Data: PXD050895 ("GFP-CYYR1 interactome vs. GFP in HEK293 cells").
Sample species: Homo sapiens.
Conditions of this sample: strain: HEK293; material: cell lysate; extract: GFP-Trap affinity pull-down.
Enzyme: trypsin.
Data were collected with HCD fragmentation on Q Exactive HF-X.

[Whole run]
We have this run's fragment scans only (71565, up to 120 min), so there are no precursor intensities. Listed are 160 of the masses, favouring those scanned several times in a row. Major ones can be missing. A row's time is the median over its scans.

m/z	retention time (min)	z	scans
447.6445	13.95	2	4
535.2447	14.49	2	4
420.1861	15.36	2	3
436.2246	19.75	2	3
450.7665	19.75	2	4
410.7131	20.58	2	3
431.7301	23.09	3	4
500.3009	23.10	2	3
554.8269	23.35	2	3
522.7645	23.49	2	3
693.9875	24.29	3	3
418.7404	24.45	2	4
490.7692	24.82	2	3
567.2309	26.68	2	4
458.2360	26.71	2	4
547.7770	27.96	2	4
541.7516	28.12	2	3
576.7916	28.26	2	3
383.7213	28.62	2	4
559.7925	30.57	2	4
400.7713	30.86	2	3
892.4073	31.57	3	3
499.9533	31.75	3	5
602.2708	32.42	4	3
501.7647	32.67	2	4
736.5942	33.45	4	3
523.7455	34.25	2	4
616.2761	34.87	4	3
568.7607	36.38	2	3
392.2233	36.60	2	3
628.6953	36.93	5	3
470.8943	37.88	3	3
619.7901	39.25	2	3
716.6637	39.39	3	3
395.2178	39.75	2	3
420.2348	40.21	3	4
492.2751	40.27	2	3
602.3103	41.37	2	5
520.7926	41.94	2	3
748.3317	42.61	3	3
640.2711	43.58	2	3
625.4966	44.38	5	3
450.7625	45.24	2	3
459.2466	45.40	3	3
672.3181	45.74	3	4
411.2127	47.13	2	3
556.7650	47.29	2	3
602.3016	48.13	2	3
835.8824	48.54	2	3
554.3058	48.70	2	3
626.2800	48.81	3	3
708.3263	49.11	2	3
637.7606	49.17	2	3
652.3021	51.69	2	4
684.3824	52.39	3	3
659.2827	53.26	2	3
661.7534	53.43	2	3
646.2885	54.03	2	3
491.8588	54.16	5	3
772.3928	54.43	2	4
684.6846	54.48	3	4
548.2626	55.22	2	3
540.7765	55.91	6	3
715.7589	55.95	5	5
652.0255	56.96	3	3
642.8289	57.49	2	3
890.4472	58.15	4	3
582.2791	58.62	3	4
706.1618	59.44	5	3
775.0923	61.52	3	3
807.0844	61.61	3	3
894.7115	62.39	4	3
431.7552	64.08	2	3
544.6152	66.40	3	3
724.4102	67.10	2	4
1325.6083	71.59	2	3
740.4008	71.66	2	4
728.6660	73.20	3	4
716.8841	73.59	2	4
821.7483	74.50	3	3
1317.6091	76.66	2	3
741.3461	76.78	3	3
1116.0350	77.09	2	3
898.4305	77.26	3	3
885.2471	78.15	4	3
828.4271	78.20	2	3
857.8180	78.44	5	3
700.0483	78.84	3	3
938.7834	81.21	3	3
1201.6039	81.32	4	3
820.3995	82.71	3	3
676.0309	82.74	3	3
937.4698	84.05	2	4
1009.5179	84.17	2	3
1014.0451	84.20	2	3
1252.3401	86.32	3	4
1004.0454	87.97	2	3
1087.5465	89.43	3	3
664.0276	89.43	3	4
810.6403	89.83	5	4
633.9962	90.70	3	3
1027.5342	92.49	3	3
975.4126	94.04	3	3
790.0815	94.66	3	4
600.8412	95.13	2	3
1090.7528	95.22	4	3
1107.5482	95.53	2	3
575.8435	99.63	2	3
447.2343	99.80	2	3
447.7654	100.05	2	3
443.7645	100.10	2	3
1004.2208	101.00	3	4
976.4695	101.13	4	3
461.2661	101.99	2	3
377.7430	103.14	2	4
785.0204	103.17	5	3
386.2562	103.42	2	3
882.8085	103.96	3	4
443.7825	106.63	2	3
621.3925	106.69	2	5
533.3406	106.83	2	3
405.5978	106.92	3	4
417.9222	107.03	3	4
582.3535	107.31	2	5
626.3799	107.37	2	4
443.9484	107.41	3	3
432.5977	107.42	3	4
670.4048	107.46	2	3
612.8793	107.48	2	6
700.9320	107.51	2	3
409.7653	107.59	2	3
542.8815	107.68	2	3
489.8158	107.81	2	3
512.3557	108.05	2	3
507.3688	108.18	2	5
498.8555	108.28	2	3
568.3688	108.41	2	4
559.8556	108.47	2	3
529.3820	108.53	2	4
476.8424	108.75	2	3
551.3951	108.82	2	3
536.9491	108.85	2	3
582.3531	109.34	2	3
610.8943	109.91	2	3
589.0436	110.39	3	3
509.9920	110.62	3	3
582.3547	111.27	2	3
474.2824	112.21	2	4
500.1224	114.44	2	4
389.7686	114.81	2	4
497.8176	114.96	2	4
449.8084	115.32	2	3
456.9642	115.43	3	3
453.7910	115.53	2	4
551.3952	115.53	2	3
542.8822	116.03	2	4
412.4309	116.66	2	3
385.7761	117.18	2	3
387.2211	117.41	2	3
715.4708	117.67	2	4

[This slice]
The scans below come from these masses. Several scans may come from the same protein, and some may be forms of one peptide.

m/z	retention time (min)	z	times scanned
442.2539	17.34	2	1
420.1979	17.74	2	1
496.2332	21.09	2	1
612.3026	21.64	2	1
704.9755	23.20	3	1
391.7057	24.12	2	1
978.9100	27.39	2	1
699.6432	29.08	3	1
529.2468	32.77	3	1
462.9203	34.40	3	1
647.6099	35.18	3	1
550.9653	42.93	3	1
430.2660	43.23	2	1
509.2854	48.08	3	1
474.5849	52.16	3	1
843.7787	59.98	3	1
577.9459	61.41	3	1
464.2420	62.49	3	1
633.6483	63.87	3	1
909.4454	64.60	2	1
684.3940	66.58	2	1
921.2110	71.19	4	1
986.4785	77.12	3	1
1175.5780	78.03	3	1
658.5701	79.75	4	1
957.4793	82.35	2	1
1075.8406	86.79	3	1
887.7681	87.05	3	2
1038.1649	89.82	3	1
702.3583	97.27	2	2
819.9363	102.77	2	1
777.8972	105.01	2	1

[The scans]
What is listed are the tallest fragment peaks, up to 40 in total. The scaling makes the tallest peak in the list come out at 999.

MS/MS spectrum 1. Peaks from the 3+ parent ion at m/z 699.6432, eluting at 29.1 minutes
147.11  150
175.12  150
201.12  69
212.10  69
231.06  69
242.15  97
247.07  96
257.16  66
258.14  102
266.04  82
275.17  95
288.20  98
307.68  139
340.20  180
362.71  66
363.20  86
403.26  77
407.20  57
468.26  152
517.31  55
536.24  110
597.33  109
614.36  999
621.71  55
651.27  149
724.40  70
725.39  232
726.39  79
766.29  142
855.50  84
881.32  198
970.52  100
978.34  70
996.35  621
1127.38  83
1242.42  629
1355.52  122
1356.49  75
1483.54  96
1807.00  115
Candidates: {"RSYEDDDDMDLQPNKQK": "99%"}
Marked peaks: 147.11: y1, 212.10: int. PN, 231.06: int. DD, 242.15: int. LQ, 247.07: int. DM, 257.16: y2-H2O, 258.14: y2-NH3, 275.17: y2, 307.68: y5++, 340.20: int. PNK, 363.20: y6-NH3++, 403.26: y3, 407.20: b3, 468.26: int. QPNK, 517.31: y4, 536.24: b4, 597.33: y5-NH3, 614.36: y5, 621.71: b10++, 651.27: b5, 725.39: y6-NH3, 766.29: b6, 855.50: y7, 881.32: b7, 970.52: y8, 978.34: b8-H2O, 996.35: b8, 1127.38: b9, 1242.42: b10, 1355.52: b11, 1483.54: b12

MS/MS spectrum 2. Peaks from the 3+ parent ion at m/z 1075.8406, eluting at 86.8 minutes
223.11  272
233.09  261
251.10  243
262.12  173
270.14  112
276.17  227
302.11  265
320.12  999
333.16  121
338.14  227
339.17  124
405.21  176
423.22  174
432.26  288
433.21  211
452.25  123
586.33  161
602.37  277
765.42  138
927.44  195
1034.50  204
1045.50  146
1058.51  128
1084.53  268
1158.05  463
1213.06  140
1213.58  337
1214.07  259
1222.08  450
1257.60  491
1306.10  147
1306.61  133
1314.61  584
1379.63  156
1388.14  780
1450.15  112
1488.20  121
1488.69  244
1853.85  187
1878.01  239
Candidates: {"YSSIFNAQFTNVCGKPT(-h2o)LAEM(ox)GCYGLGVTR": "20%", "YSSIFNAQFTNVCGKPTLAE(-h2o)M(ox)GCYGLGVTR": "15%"}
Marked peaks for the first candidate: 223.11: a2, 233.09: b2-H2O, 251.10: b2, 262.12: int. FN, 276.17: y2, 320.12: b3-H2O, 333.16: int. FNA, 338.14: b3, 432.26: y4, 433.21: b4-H2O, 602.37: y6, 765.42: y7, 927.44: y18++, 1058.51: b9, 1084.53: y21++, 1158.05: y22++, 1213.06: y23-H2O++, 1213.58: y23-NH3++, 1222.08: y23++, 1257.60: y24++, 1306.10: y25-NH3++, 1314.61: y25++, 1379.63: y26-NH3++, 1388.14: y26++, 1488.20: y28++, 1488.69: y28++ M+1, 1853.85: y18

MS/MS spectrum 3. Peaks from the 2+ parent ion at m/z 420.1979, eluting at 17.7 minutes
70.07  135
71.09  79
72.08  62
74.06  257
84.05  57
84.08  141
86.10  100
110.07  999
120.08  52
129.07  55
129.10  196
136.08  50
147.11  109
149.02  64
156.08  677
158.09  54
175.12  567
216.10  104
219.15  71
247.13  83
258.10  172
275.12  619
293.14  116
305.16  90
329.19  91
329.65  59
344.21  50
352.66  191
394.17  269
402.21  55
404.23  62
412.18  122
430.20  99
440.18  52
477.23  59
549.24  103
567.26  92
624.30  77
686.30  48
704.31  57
Candidates: {"TNFSNEK": "90%"}
Marked peaks: 74.06: a1, 84.05: E-H2O immonium, 84.08: K-NH3 immonium, 120.08: F immonium, 129.10: y1-H2O, 147.11: y1, 216.10: b2, 477.23: y4, 624.30: y5

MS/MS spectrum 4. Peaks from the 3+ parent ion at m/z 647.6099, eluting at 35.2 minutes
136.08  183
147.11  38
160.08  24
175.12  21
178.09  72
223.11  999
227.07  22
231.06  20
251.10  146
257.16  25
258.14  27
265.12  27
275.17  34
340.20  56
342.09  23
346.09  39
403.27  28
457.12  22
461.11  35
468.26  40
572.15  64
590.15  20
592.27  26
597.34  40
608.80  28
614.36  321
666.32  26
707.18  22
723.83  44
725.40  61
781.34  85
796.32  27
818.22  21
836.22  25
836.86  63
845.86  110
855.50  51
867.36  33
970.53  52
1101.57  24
Against scan 1, the neutral mass is about 156.10 Da lighter. Recurring here: scan 1's y1, y2, y3, y5, y7 and y8. Shifted by that mass: scan 1's b3 to 251.10 (b2 here).
Candidates: {"SYEDDDDMDLQPNKQK": "99%"}
Marked peaks: 136.08: Y immonium, 147.11: y1, 223.11: a2, 231.06: int. DD, 251.10: b2, 257.16: y2-H2O, 258.14: y2-NH3, 275.17: y2, 340.20: int. PNK, 346.09: int. DDD, 403.27: y3, 461.11: int. DDDD, 468.26: int. QPNK, 597.34: y5-NH3, 608.80: y10++, 614.36: y5, 666.32: y11++, 723.83: y12++, 725.40: y6-NH3, 781.34: y13++, 836.86: y14-H2O++, 845.86: y14++, 855.50: y7, 970.53: y8, 1101.57: y9

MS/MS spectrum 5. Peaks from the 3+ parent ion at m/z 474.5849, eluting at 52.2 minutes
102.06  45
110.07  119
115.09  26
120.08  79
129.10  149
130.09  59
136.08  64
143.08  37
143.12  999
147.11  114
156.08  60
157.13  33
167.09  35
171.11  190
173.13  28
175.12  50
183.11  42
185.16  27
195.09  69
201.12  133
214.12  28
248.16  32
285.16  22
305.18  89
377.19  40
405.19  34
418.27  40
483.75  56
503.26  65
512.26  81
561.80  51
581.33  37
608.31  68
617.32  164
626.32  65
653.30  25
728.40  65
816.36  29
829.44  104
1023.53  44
Candidates: {"GIEVGHTFYLGTK": "99%"}
Marked peaks: 102.06: E immonium, 110.07: H immonium, 120.08: F immonium, 129.10: y1-H2O, 130.09: y1-NH3, 136.08: Y immonium, 143.12: a2, 147.11: y1, 167.09: int. GH-CO, 171.11: b2, 195.09: int. GH, 201.12: y4-NH3++, 248.16: y2, 305.18: y3, 418.27: y4, 483.75: y8++, 503.26: y9-H2O++, 512.26: y9++, 561.80: y10++, 581.33: y5, 617.32: y11-H2O++, 626.32: y11++, 728.40: y6, 829.44: y7, 1023.53: y9

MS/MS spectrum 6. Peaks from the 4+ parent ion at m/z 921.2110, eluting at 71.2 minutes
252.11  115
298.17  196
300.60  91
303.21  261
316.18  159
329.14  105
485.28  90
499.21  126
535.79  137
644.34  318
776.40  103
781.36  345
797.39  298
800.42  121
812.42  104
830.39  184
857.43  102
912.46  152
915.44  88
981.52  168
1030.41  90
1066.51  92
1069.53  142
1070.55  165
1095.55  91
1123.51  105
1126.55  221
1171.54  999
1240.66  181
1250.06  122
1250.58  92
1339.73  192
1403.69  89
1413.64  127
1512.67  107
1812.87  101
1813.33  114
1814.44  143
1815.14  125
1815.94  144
Candidates: {"TTLLGGKEAQALGVPGGSAETTEAEWGPAAWPEDKR with an M+1 precursor": "60%"}
Marked peaks: 298.17: b3-H2O, 303.21: y2, 316.18: b3, 329.14: int. EAQ, 499.21: int. PGGSAE, 535.79: b11++, 644.34: y5, 781.36: y22+++, 812.42: y6-H2O, 981.52: b10-H2O, 1069.53: y9, 1126.55: y10, 1171.54: y22++, 1240.66: b13, 1339.73: b14

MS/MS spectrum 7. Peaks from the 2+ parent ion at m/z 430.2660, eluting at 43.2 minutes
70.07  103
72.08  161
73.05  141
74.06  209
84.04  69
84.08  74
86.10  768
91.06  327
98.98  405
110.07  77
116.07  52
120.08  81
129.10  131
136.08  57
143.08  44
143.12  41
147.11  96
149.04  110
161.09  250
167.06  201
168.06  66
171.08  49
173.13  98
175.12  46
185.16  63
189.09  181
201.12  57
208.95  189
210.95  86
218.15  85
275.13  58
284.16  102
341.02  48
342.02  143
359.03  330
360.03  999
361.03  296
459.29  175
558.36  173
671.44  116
Candidates: {"TSLVGALAK": "99%"}
Marked peaks: 72.08: V immonium, 74.06: a1, 84.08: K-NH3 immonium, 86.10: L/I immonium, 129.10: y1-H2O, 147.11: y1, 161.09: a2, 171.08: b2-H2O, 189.09: b2, 201.12: y2-NH3, 218.15: y2, 284.16: b3-H2O, 459.29: y5, 558.36: y6, 671.44: y7

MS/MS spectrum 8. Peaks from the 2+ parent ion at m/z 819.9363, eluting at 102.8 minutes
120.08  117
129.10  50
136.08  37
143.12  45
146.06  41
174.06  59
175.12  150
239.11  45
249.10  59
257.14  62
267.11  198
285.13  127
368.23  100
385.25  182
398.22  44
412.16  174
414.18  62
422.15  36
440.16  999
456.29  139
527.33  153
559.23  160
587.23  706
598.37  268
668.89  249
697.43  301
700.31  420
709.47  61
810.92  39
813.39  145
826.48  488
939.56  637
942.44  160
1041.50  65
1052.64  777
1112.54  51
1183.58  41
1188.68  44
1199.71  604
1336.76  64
Candidates: {"(ac)-MEHFLLEVAAAPLR": "99%"}
Marked peaks: 120.08: F immonium, 146.06: a1, 174.06: b1, 175.12: y1, 239.11: int. EH-CO, 249.10: int. EH-H2O, 257.14: int. HF-CO, 267.11: int. EH, 285.13: int. HF, 368.23: y3-NH3, 385.25: y3, 398.22: int. HFL, 412.16: a3, 414.18: int. EHF, 422.15: b3-H2O, 440.16: b3, 456.29: y4, 527.33: y5, 559.23: a4, 587.23: b4, 598.37: y6, 668.89: y12++, 697.43: y7, 700.31: b5, 810.92: p-H2O++, 813.39: b6, 826.48: y8, 939.56: y9, 942.44: b7, 1041.50: b8, 1052.64: y10, 1112.54: b9, 1183.58: b10, 1199.71: y11, 1336.76: y12

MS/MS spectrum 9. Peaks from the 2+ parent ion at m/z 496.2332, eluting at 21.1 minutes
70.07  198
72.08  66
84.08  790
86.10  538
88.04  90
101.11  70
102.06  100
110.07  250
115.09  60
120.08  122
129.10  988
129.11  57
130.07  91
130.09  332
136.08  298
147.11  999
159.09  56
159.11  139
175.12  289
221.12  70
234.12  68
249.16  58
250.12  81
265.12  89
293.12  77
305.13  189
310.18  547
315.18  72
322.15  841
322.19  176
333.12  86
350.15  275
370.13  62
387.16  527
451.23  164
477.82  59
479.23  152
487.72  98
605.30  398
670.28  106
Candidates: {"RDDPGEFR": "95%"}
Marked peaks: 70.07: P immonium, 88.04: D immonium, 102.06: E immonium, 120.08: F immonium, 129.11: a1, 175.12: y1, 322.19: y2, 370.13: b3-NH3, 387.16: b3, 451.23: y3, 487.72: p-NH3++, 605.30: y5, 670.28: b6

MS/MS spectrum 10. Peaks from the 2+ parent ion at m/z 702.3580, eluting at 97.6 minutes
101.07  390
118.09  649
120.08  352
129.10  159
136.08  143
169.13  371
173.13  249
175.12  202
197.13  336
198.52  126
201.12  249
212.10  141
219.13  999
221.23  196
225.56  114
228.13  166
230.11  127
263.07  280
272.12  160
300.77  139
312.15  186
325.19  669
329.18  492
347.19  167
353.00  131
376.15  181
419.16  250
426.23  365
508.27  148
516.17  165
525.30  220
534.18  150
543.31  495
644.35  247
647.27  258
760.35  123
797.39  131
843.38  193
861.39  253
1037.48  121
Candidates: {"DGVM(ox)DLLTPVQTV": "99%"}
Marked peaks: 101.07: Q immonium, 118.09: y1, 169.13: int. PV-CO, 197.13: int. PV, 201.12: y2-H2O, 212.10: int. QT-H2O, 219.13: y2, 228.13: int. VQ, 230.11: int. QT, 263.07: int. M(ox)D, 272.12: b3, 325.19: int. PVQ, 329.18: y3-H2O, 347.19: y3, 376.15: int. M(ox)DL, 419.16: b4, 426.23: int. TPVQ, 516.17: b5-H2O, 525.30: y5-H2O, 534.18: b5, 543.31: y5, 644.35: y6, 647.27: b6, 760.35: b7, 843.38: b8-H2O, 861.39: b8

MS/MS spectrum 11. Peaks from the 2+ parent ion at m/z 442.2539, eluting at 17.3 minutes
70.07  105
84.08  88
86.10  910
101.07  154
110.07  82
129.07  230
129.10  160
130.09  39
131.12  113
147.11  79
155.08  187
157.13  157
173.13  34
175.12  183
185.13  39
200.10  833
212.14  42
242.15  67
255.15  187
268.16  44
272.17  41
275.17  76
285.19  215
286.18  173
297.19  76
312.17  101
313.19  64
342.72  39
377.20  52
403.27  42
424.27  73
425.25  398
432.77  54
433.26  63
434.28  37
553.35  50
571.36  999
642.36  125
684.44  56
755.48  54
Candidates: {"LQSGHLTK": "90%"}
Marked peaks: 84.08: K-NH3 immonium, 86.10: L/I immonium, 101.07: Q immonium, 110.07: H immonium, 129.10: y1-H2O, 130.09: y1-NH3, 147.11: y1, 242.15: b2, 377.20: y7-NH3++, 642.36: y6

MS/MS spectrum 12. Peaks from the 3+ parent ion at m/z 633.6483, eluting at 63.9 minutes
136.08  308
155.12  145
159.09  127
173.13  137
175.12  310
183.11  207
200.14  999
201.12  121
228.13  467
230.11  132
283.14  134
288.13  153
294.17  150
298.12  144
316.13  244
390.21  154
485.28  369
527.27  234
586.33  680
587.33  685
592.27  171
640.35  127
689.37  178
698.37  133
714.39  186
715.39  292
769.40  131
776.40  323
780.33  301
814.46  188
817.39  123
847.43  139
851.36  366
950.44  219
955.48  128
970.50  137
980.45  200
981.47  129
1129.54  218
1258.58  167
Candidates: {"NIATQLESSWELHTNR": "99%"}
Marked peaks: 159.09: W immonium, 175.12: y1, 200.14: a2, 228.13: b2, 390.21: y3, 527.27: y4, 640.35: y5, 769.40: y6, 955.48: y7, 1129.54: y9, 1258.58: y10

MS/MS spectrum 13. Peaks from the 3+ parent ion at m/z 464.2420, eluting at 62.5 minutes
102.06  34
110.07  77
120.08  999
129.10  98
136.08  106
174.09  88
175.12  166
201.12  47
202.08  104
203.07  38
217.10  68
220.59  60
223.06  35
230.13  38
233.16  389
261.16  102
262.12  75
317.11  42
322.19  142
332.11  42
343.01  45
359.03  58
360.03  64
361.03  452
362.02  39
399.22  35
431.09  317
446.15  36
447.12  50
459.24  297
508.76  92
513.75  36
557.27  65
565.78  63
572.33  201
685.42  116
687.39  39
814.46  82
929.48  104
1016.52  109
Candidates: {"IFNSDELIHFR": "99%"}
Marked peaks: 102.06: E immonium, 110.07: H immonium, 120.08: F immonium, 174.09: int. NS-CO, 175.12: y1, 202.08: int. NS, 203.07: int. SD, 230.13: y3++, 233.16: a2, 261.16: b2, 262.12: int. FN, 317.11: int. NSD, 322.19: y2, 332.11: int. SDE, 399.22: y6-NH3++, 446.15: int. NSDE, 459.24: y3, 508.76: y8++, 557.27: y9-NH3++, 565.78: y9++, 572.33: y4, 685.42: y5, 814.46: y6, 929.48: y7, 1016.52: y8

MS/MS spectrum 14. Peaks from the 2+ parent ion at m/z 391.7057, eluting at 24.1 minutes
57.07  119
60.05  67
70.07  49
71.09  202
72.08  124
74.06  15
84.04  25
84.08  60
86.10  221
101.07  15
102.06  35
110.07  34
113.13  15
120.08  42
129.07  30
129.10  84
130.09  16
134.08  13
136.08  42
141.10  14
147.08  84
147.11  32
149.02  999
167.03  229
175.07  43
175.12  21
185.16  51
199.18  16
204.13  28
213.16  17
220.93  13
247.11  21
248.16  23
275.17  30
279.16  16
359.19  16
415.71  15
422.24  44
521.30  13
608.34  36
Candidates: {"SSSVFAGK": "99%"}
Marked peaks: 60.05: a1, 72.08: V immonium, 84.08: K-NH3 immonium, 120.08: F immonium, 129.10: y1-H2O, 130.09: y1-NH3, 147.08: a2, 147.11: y1, 175.07: b2, 204.13: y2, 275.17: y3, 422.24: y4, 521.30: y5, 608.34: y6

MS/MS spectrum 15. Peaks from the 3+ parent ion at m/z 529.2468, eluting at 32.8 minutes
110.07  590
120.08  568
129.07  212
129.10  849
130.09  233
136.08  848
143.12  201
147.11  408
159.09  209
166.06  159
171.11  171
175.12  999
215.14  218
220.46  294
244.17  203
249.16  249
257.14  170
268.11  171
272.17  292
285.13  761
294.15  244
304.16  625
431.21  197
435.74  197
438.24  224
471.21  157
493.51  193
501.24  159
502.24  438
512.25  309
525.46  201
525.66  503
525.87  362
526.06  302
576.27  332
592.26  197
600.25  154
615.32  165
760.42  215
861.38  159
Candidates: {"FHWEQDQIAHM(ox)K": "99%"}
Marked peaks: 110.07: H immonium, 120.08: F immonium, 129.10: y1-H2O, 130.09: y1-NH3, 147.11: y1, 159.09: W immonium, 257.14: a2, 285.13: b2, 294.15: y2, 431.21: y3, 438.24: y4-CH4SO, 471.21: b3, 502.24: y4, 600.25: b4, 615.32: y5

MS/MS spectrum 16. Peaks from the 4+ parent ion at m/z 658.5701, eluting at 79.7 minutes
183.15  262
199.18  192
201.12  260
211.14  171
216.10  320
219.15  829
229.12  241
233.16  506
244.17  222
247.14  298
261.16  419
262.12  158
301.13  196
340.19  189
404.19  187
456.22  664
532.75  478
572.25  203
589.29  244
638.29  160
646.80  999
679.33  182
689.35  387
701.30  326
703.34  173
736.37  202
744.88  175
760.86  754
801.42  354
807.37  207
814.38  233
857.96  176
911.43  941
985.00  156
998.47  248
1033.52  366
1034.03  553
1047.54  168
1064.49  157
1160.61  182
Candidates: {"YHQHLQEQLDLDLSPLEYMMK": "99%"}
Marked peaks: 183.15: int. PL-CO, 201.12: int. LS, 211.14: int. PL, 229.12: int. LD, 301.13: b2, 340.19: int. PLE, 404.19: b6++, 456.22: y7++, 532.75: b8++, 572.25: y4, 589.29: b9++, 638.29: b10-NH3++, 646.80: b10++, 679.33: b5, 701.30: y5, 703.34: b11++, 760.86: b12++, 807.37: b6, 814.38: y6, 911.43: y7, 998.47: y8, 1033.52: y17++, 1034.03: y17++ M+1, 1064.49: b8

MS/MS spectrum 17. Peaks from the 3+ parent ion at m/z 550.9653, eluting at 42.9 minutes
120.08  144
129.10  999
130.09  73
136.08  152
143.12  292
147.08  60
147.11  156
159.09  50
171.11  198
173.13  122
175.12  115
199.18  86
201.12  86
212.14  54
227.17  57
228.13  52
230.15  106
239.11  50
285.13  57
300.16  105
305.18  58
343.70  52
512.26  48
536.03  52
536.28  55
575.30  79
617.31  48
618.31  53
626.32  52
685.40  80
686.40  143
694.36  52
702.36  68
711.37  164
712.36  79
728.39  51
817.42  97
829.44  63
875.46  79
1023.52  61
Against scan 5, the neutral mass is about 229.14 Da heavier. Shared peaks include scan 5's y1, y3, y6, y7, y9, y9++ and y11++.
Candidates: {"TKGIEVGHTFYLGTK": "99%"}
Marked peaks: 120.08: F immonium, 129.10: y1-H2O, 130.09: y1-NH3, 136.08: Y immonium, 147.11: y1, 201.12: y4-NH3++, 212.14: b2-H2O, 230.15: b2, 300.16: int. GIE, 305.18: y3, 512.26: y9++, 617.31: b11++, 626.32: y11++, 702.36: b13++, 711.37: y13++, 728.39: y6, 829.44: y7, 1023.52: y9

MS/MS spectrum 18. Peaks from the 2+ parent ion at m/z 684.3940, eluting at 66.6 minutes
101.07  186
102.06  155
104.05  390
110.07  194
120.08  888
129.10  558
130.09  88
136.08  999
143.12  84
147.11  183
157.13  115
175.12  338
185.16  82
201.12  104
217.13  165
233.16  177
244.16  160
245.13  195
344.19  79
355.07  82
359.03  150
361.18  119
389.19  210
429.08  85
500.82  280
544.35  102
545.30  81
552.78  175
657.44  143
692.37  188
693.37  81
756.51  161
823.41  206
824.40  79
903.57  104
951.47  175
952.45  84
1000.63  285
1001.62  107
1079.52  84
Candidates: {"FGYPFVIIAGKR": "99%"}
Marked peaks: 120.08: F immonium, 136.08: Y immonium, 175.12: y1, 217.13: int. PF-CO, 245.13: int. PF, 344.19: int. PFV, 500.82: y9++, 544.35: y5, 657.44: y6, 756.51: y7, 903.57: y8, 1000.63: y9
Further peaks fit a co-eluting peptide: VGMQQMFALGER, charge 2, m/z 683.83; its peaks: 361.18: y3, 545.30: y5, 692.37: y6, 823.41: y7, 951.47: y8

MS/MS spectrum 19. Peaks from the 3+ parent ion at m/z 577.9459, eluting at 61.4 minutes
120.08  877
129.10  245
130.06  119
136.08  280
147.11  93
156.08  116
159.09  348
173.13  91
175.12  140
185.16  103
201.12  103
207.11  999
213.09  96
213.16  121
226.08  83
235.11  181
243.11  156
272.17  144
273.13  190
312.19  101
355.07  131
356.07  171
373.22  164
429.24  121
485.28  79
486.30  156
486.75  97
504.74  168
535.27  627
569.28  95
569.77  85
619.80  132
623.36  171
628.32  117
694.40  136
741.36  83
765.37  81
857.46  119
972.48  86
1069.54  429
Candidates: {"SFQNWPDYAHLTPR": "99%"}
Marked peaks: 120.08: F immonium, 136.08: Y immonium, 159.09: W immonium, 175.12: y1, 207.11: a2, 213.09: int. PD, 235.11: b2, 243.11: int. QN, 272.17: y2, 312.19: y5++, 373.22: y3, 429.24: y7++, 486.30: y4, 486.75: y8++, 535.27: y9++, 619.80: y10-NH3++, 623.36: y5, 694.40: y6, 857.46: y7, 972.48: y8, 1069.54: y9

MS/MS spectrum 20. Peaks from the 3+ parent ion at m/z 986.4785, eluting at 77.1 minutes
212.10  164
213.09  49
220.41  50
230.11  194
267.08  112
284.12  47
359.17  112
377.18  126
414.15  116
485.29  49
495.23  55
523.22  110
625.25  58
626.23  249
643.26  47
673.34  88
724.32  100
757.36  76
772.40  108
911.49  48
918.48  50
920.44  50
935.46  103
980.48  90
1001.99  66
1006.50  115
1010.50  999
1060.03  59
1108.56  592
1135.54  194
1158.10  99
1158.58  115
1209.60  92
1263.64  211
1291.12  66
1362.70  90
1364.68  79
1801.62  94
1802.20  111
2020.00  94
Candidates: {"QTFYCVPVPGESTWVKEAYVNANQAR": "99%"}
Marked peaks: 212.10: b2-H2O, 213.09: b2-NH3, 230.11: b2, 267.08: int. YC, 284.12: int. PGE, 359.17: b3-H2O, 377.18: b3, 414.15: int. FYC, 523.22: b4-NH3, 625.25: b5-H2O, 626.23: b5-NH3, 643.26: b5, 673.34: y6, 724.32: b6-H2O, 772.40: y7, 920.44: b8-H2O, 935.46: y8, 980.48: p-H2O+++, 1001.99: y18-NH3++, 1006.50: y9, 1010.50: y18++, 1060.03: y19++, 1108.56: y20++, 1135.54: y10, 1158.10: y21++, 1209.60: y22++, 1263.64: y11, 1291.12: y23++, 1362.70: y12, 1364.68: y24++, 2020.00: y18

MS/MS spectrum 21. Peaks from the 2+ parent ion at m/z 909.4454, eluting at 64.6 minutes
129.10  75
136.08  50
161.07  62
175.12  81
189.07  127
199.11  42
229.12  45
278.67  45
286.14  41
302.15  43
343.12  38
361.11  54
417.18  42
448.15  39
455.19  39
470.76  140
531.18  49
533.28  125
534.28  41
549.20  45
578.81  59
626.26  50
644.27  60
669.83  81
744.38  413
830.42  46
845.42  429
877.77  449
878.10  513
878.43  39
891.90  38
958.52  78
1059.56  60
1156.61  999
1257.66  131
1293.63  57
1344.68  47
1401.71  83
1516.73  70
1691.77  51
Candidates: {"GMIDGSTPTITPNPNFR": "99%"}
Marked peaks: 161.07: a2, 175.12: y1, 189.07: b2, 199.11: int. TP, 229.12: int. ID, 286.14: int. IDG, 302.15: b3, 417.18: b4, 470.76: y8-H2O++, 533.28: y4, 578.81: y10++, 644.27: b7-H2O, 744.38: y6, 845.42: y7, 958.52: y8, 1059.56: y9, 1156.61: y10, 1257.66: y11, 1344.68: y12, 1401.71: y13, 1516.73: y14

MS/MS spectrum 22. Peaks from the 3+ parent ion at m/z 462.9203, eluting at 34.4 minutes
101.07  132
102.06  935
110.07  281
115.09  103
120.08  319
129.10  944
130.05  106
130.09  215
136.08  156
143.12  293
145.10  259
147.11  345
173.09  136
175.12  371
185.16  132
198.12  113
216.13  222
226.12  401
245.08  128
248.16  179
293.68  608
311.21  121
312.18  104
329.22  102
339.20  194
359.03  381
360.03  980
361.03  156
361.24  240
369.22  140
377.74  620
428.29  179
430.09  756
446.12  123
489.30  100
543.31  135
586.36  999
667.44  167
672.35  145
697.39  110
Candidates: {"SKLVDEEPQLTK": "99%"}
Marked peaks: 101.07: Q immonium, 102.06: E immonium, 129.10: y1-H2O, 130.09: y1-NH3, 147.11: y1, 198.12: b2-H2O, 216.13: b2, 248.16: y2, 293.68: y5++, 311.21: b3-H2O, 329.22: b3, 339.20: int. PQL, 361.24: y3, 428.29: b4, 489.30: y4, 543.31: b5, 586.36: y5, 672.35: b6, 697.39: y6-H2O

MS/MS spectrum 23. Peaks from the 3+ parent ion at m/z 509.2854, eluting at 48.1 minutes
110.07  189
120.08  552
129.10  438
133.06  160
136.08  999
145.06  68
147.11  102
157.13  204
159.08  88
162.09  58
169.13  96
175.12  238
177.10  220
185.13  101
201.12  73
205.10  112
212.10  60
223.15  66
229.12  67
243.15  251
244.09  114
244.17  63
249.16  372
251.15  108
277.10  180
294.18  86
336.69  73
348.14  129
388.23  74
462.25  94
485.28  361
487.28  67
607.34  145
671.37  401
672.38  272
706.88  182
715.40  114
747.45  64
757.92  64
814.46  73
Candidates: {"LAGAGEEAAAIGALRR": "90%"}
Marked peaks: 157.13: a2, 175.12: y1, 185.13: b2, 607.34: y12++, 671.37: y14++, 706.88: y15++

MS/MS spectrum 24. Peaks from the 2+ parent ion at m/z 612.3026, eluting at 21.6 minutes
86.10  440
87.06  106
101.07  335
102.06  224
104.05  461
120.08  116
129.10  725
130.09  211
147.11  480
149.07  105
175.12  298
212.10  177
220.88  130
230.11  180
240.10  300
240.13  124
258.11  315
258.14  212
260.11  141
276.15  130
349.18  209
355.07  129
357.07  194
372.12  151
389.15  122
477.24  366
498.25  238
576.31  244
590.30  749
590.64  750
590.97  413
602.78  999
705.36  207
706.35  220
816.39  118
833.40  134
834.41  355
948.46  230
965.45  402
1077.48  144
Candidates: {"IDRTNFSNEK": "99%"}
Marked peaks: 86.10: L/I immonium, 87.06: N immonium, 102.06: E immonium, 120.08: F immonium, 129.10: y1-H2O, 130.09: y1-NH3, 147.11: y1, 258.14: y2-H2O, 276.15: y2, 477.24: y4, 498.25: y8++, 816.39: b7-H2O, 834.41: b7, 948.46: b8, 1077.48: b9
Further peaks fit a co-eluting peptide: QEMQEVQSSR, charge 2, m/z 611.28; its peaks: 175.12: y1, 258.11: b2, 349.18: y3, 389.15: b3, 576.31: y5, 705.36: y6

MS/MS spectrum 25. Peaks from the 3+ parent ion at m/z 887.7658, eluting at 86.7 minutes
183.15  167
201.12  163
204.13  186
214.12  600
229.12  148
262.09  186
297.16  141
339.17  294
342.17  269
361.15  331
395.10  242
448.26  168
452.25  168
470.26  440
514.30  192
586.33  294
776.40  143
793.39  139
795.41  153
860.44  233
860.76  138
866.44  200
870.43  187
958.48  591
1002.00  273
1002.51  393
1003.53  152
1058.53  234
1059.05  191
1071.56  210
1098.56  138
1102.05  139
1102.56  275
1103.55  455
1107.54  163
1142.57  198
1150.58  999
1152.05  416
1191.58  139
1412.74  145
Candidates: {"VNM(ox)PSLSPAELWQATNRWDLMGK with an M+1 precursor": "90%"}
Marked peaks: 204.13: y2, 214.12: b2, 297.16: b3-CH4SO, 361.15: b3, 448.26: y4, 958.48: y16++, 1002.00: y17++, 1002.51: y17++ M+1, 1102.05: y19++, 1102.56: y9-H2O, 1103.55: y9-H2O M+1, 1150.58: y20++

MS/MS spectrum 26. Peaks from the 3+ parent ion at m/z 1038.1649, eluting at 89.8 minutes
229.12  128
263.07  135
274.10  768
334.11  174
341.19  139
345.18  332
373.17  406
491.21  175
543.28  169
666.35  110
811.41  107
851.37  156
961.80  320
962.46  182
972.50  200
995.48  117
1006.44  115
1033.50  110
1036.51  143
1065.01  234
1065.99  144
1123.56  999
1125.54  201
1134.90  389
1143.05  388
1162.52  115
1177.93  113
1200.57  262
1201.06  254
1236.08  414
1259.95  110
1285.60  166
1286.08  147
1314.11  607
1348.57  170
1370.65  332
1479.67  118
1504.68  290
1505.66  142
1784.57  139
Candidates: {"SADVLGVADGVGGWRDYGVDPSQFSGTLMR": "90%"}
Marked peaks: 274.10: b3, 345.18: a4, 373.17: b4, 543.28: b6, 811.41: y7, 995.48: b20++, 1036.51: y18++, 1065.01: y19++, 1123.56: y10, 1143.05: y21++, 1200.57: y22++, 1236.08: y23++, 1285.60: y24++, 1314.11: y25++, 1370.65: y26++

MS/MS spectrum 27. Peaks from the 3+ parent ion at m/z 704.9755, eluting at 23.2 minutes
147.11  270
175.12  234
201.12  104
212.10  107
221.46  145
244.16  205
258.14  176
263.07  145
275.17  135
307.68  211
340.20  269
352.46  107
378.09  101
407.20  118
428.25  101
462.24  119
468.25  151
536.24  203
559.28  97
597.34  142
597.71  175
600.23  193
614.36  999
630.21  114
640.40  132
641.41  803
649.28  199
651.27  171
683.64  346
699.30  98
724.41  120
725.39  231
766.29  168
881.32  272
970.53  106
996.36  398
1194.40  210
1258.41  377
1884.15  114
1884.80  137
Compared with scan 1, this peptide measures about 16.00 Da heavier. The peaks in common include that scan's b6, b7, b8, y1, y2, y5, y5++ and y8. Shifted by that mass: that scan's b10 to 1258.41.
Candidates: {"RSYEDDDDM(ox)DLQPNKQK": "99%"}
Marked peaks: 147.11: y1, 212.10: int. PN, 258.14: y2-NH3, 263.07: int. DM(ox), 275.17: y2, 307.68: y5++, 378.09: int. DDM(ox), 407.20: b3, 428.25: y7++, 468.25: int. QPNK, 536.24: b4, 559.28: y9++, 597.34: y5-NH3, 614.36: y5, 651.27: b5, 683.64: p-CH4SO+++, 699.30: p-NH3+++, 725.39: y6-NH3, 766.29: b6, 881.32: b7, 970.53: y8, 996.36: b8, 1258.41: b10

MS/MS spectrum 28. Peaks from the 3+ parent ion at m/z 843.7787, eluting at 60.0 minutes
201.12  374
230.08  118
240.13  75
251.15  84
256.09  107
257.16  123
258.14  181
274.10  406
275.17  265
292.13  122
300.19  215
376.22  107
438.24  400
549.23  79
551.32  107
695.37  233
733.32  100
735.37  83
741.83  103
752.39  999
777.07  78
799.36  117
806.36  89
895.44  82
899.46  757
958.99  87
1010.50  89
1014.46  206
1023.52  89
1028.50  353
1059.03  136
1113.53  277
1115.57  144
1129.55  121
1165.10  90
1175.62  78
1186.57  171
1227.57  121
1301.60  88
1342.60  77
Candidates: {"SLVLAEKGSPEDKDSEIELLTAGK": "90%"}
Marked peaks: 201.12: b2, 257.16: y3-H2O, 258.14: y3-NH3, 275.17: y3, 300.19: b3, 376.22: y4, 735.37: b14++, 777.07: y22+++, 958.99: y18++, 1023.52: y19++, 1059.03: y20++, 1115.57: y21++, 1165.10: y22++, 1175.62: y11

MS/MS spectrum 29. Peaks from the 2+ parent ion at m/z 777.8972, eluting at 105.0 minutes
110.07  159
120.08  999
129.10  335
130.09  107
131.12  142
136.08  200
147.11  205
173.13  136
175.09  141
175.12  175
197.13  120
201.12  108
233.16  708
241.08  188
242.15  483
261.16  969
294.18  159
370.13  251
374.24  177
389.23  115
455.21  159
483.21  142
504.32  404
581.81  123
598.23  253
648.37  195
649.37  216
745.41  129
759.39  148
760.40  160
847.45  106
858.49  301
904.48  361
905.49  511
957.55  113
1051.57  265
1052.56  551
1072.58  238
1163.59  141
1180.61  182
Candidates: {"(pyro)-QEEIDVIQEVLEK": "99%"}
Marked peaks: 129.10: y1-H2O, 130.09: y1-NH3, 147.11: y1, 241.08: b2, 370.13: b3, 455.21: a4, 483.21: b4, 598.23: b5, 745.41: y6, 858.49: y7, 957.55: y8, 1072.58: y9

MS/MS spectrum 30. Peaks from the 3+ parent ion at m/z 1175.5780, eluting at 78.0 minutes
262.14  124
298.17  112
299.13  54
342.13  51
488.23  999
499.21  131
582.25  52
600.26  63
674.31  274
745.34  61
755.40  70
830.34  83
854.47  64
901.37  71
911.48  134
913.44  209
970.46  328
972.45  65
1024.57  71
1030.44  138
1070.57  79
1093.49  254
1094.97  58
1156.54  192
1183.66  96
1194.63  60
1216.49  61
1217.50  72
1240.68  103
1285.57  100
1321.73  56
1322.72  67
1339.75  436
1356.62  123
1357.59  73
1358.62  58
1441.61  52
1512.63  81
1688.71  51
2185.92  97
Candidates: {"TTLLGGKEAQALGVPGGSAETTEAEWGPAAWPEDK": "90%"}
Marked peaks: 262.14: y2, 298.17: b3-H2O, 299.13: int. PGGS, 342.13: int. PED, 488.23: y4, 499.21: int. PGGSAE, 674.31: y5, 745.34: y6, 854.47: b9-NH3, 913.44: y8, 970.46: y9, 1070.57: b11, 1093.49: y21++, 1156.54: y10, 1183.66: b12, 1240.68: b13, 1285.57: y11, 1321.73: b14-H2O, 1322.72: b14-NH3, 1339.75: b14, 1356.62: y12, 2185.92: y21

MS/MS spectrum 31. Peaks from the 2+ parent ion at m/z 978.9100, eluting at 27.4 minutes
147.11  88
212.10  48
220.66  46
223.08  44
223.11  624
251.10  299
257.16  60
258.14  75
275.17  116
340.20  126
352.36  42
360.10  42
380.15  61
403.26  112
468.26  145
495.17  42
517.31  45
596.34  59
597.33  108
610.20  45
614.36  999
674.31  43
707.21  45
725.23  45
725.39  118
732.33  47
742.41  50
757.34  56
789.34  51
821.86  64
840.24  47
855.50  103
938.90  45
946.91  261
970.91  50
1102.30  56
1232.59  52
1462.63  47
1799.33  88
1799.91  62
Relative to scan 4, the neutral mass is about 16.00 Da heavier. Recurring here: that scan's b2, y1, y2, y3, y5 and y7. Shifted by that mass, divided by the ion's charge: that scan's y11++ to 674.31, y13++ to 789.34.
Candidates: {"SYEDDDDM(ox)DLQPNKQK": "99%"}
Marked peaks: 147.11: y1, 212.10: int. PN, 223.11: a2, 251.10: b2, 257.16: y2-H2O, 258.14: y2-NH3, 275.17: y2, 340.20: int. PNK, 360.10: int. EDD, 380.15: b3, 403.26: y3, 468.26: int. QPNK, 495.17: b4, 517.31: y4, 597.33: y5-NH3, 610.20: b5, 614.36: y5, 674.31: y11++, 707.21: b6-H2O, 725.23: b6, 725.39: y6-NH3, 742.41: y6, 757.34: y13-CH4SO++, 789.34: y13++, 840.24: b7, 855.50: y7, 946.91: p-CH4SO++, 1102.30: b9, 1232.59: y10, 1462.63: y12

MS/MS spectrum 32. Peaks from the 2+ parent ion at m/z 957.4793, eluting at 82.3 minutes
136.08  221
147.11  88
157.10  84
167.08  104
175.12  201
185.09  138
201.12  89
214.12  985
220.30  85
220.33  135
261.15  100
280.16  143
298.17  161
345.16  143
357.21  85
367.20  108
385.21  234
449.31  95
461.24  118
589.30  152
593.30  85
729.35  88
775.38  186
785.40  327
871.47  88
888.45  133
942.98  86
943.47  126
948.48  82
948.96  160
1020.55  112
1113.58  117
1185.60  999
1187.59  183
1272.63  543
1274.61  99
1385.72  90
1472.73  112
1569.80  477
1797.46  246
Candidates: {"VNMPSLSPAELWQATNR": "99%"}
Marked peaks: 157.10: int. PS-CO, 167.08: int. PS-H2O, 175.12: y1, 185.09: int. PS, 201.12: int. SL, 214.12: b2, 280.16: int. PSL-H2O, 298.17: int. PSL, 345.16: b3, 385.21: int. PSLS, 461.24: y4, 589.30: y5, 593.30: y10++, 729.35: b7, 775.38: y6, 785.40: y14++, 948.48: p-H2O++, 948.96: p-NH3++, 1185.60: y10, 1272.63: y11, 1385.72: y12, 1472.73: y13, 1569.80: y14

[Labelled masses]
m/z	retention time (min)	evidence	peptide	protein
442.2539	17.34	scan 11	LQSGHLTK	MDN1
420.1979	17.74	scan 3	TNFSNEK	ACYP2
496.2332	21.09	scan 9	RDDPGEFR	HECTD1
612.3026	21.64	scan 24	IDRTNFSNEK	ACYP2
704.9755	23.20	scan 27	RSYEDDDDM(ox)DLQPNKQK	MCMBP
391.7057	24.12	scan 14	SSSVFAGK	MDN1
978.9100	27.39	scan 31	SYEDDDDM(ox)DLQPNKQK	MCMBP
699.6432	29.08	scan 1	RSYEDDDDMDLQPNKQK	MCMBP
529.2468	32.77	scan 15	FHWEQDQIAHM(ox)K	ABCF2
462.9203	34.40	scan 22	SKLVDEEPQLTK	ABCF2
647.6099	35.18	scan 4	SYEDDDDMDLQPNKQK	MCMBP
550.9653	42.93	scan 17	TKGIEVGHTFYLGTK	PARS2
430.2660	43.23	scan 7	TSLVGALAK	MDN1
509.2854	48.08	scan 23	LAGAGEEAAAIGALRR	LENG9
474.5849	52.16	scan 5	GIEVGHTFYLGTK	PARS2
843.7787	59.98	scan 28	SLVLAEKGSPEDKDSEIELLTAGK	MDN1
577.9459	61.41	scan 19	SFQNWPDYAHLTPR	XIAP
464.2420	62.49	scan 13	IFNSDELIHFR	MDN1
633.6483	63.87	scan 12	NIATQLESSWELHTNR	HECTD1
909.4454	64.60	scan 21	GMIDGSTPTITPNPNFR	MDN1
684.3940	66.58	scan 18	FGYPFVIIAGKR	PARS2
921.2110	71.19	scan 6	TTLLGGKEAQALGVPGGSAETTEAEWGPAAWPEDKR with an M+1 precursor (uncertain)	LENG9, if the peptide is right
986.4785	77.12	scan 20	QTFYCVPVPGESTWVKEAYVNANQAR	MCMBP
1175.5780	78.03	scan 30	TTLLGGKEAQALGVPGGSAETTEAEWGPAAWPEDK	LENG9
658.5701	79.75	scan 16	YHQHLQEQLDLDLSPLEYMMK	ABCF2
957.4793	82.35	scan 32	VNMPSLSPAELWQATNR	PARS2
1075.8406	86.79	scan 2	YSSIFNAQFTNVCGKPT(-h2o)LAEM(ox)GCYGLGVTR (only a guess)	PARS2, if the peptide is right
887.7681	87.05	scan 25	VNM(ox)PSLSPAELWQATNRWDLMGK with an M+1 precursor	PARS2
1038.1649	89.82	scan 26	SADVLGVADGVGGWRDYGVDPSQFSGTLMR	PPTC7
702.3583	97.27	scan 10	DGVM(ox)DLLTPVQTV	PARS2
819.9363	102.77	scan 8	(ac)-MEHFLLEVAAAPLR	MDN1
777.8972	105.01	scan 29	(pyro)-QEEIDVIQEVLEK	MDN1

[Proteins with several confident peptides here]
- Scans 1, 4, 20, 27 and 31: 3 peptides of Mini-chromosome maintenance complex-binding protein (MCMBP, Q9BTE3). These scans cover residues 127-152 and 166-182 of its 642 residues.
- Scans 3 and 24: 2 peptides of Acylphosphatase-2 (ACYP2, P14621). These scans cover residues 76-85 of its 99 residues.
- Scans 5, 10, 17, 18, 25 and 32: 6 peptides of Probable proline--tRNA ligase, mitochondrial (PARS2, Q7L3T8). These scans cover residues 117-139, 302-316, 428-439 and 463-475 of its 475 residues. Scan 2 may belong here too.
- Scans 7, 8, 11, 13, 14, 21, 28 and 29: 8 peptides of Midasin (MDN1, Q9NU22). These scans cover residues 1-14, 209-219, 1259-1266, 1313-1325, 1490-1513, 1760-1768, 2271-2287 and 4549-4556 of its 5596 residues.
- Scans 9 and 12: 2 peptides of E3 ubiquitin-protein ligase HECTD1 (HECTD1, Q9ULT8). These scans cover residues 861-876 and 2117-2124 of its 2610 residues.
- Scans 15, 16 and 22: 3 peptides of ATP-binding cassette sub-family F member 2 (ABCF2, Q9UG63). These scans cover residues 328-339, 465-485 and 607-618 of its 623 residues.
- Scans 23 and 30: 2 peptides of Leukocyte receptor cluster member 9 (LENG9, Q96B70). These scans cover residues 272-306 and 370-385 of its 501 residues. Scan 6 may belong here too.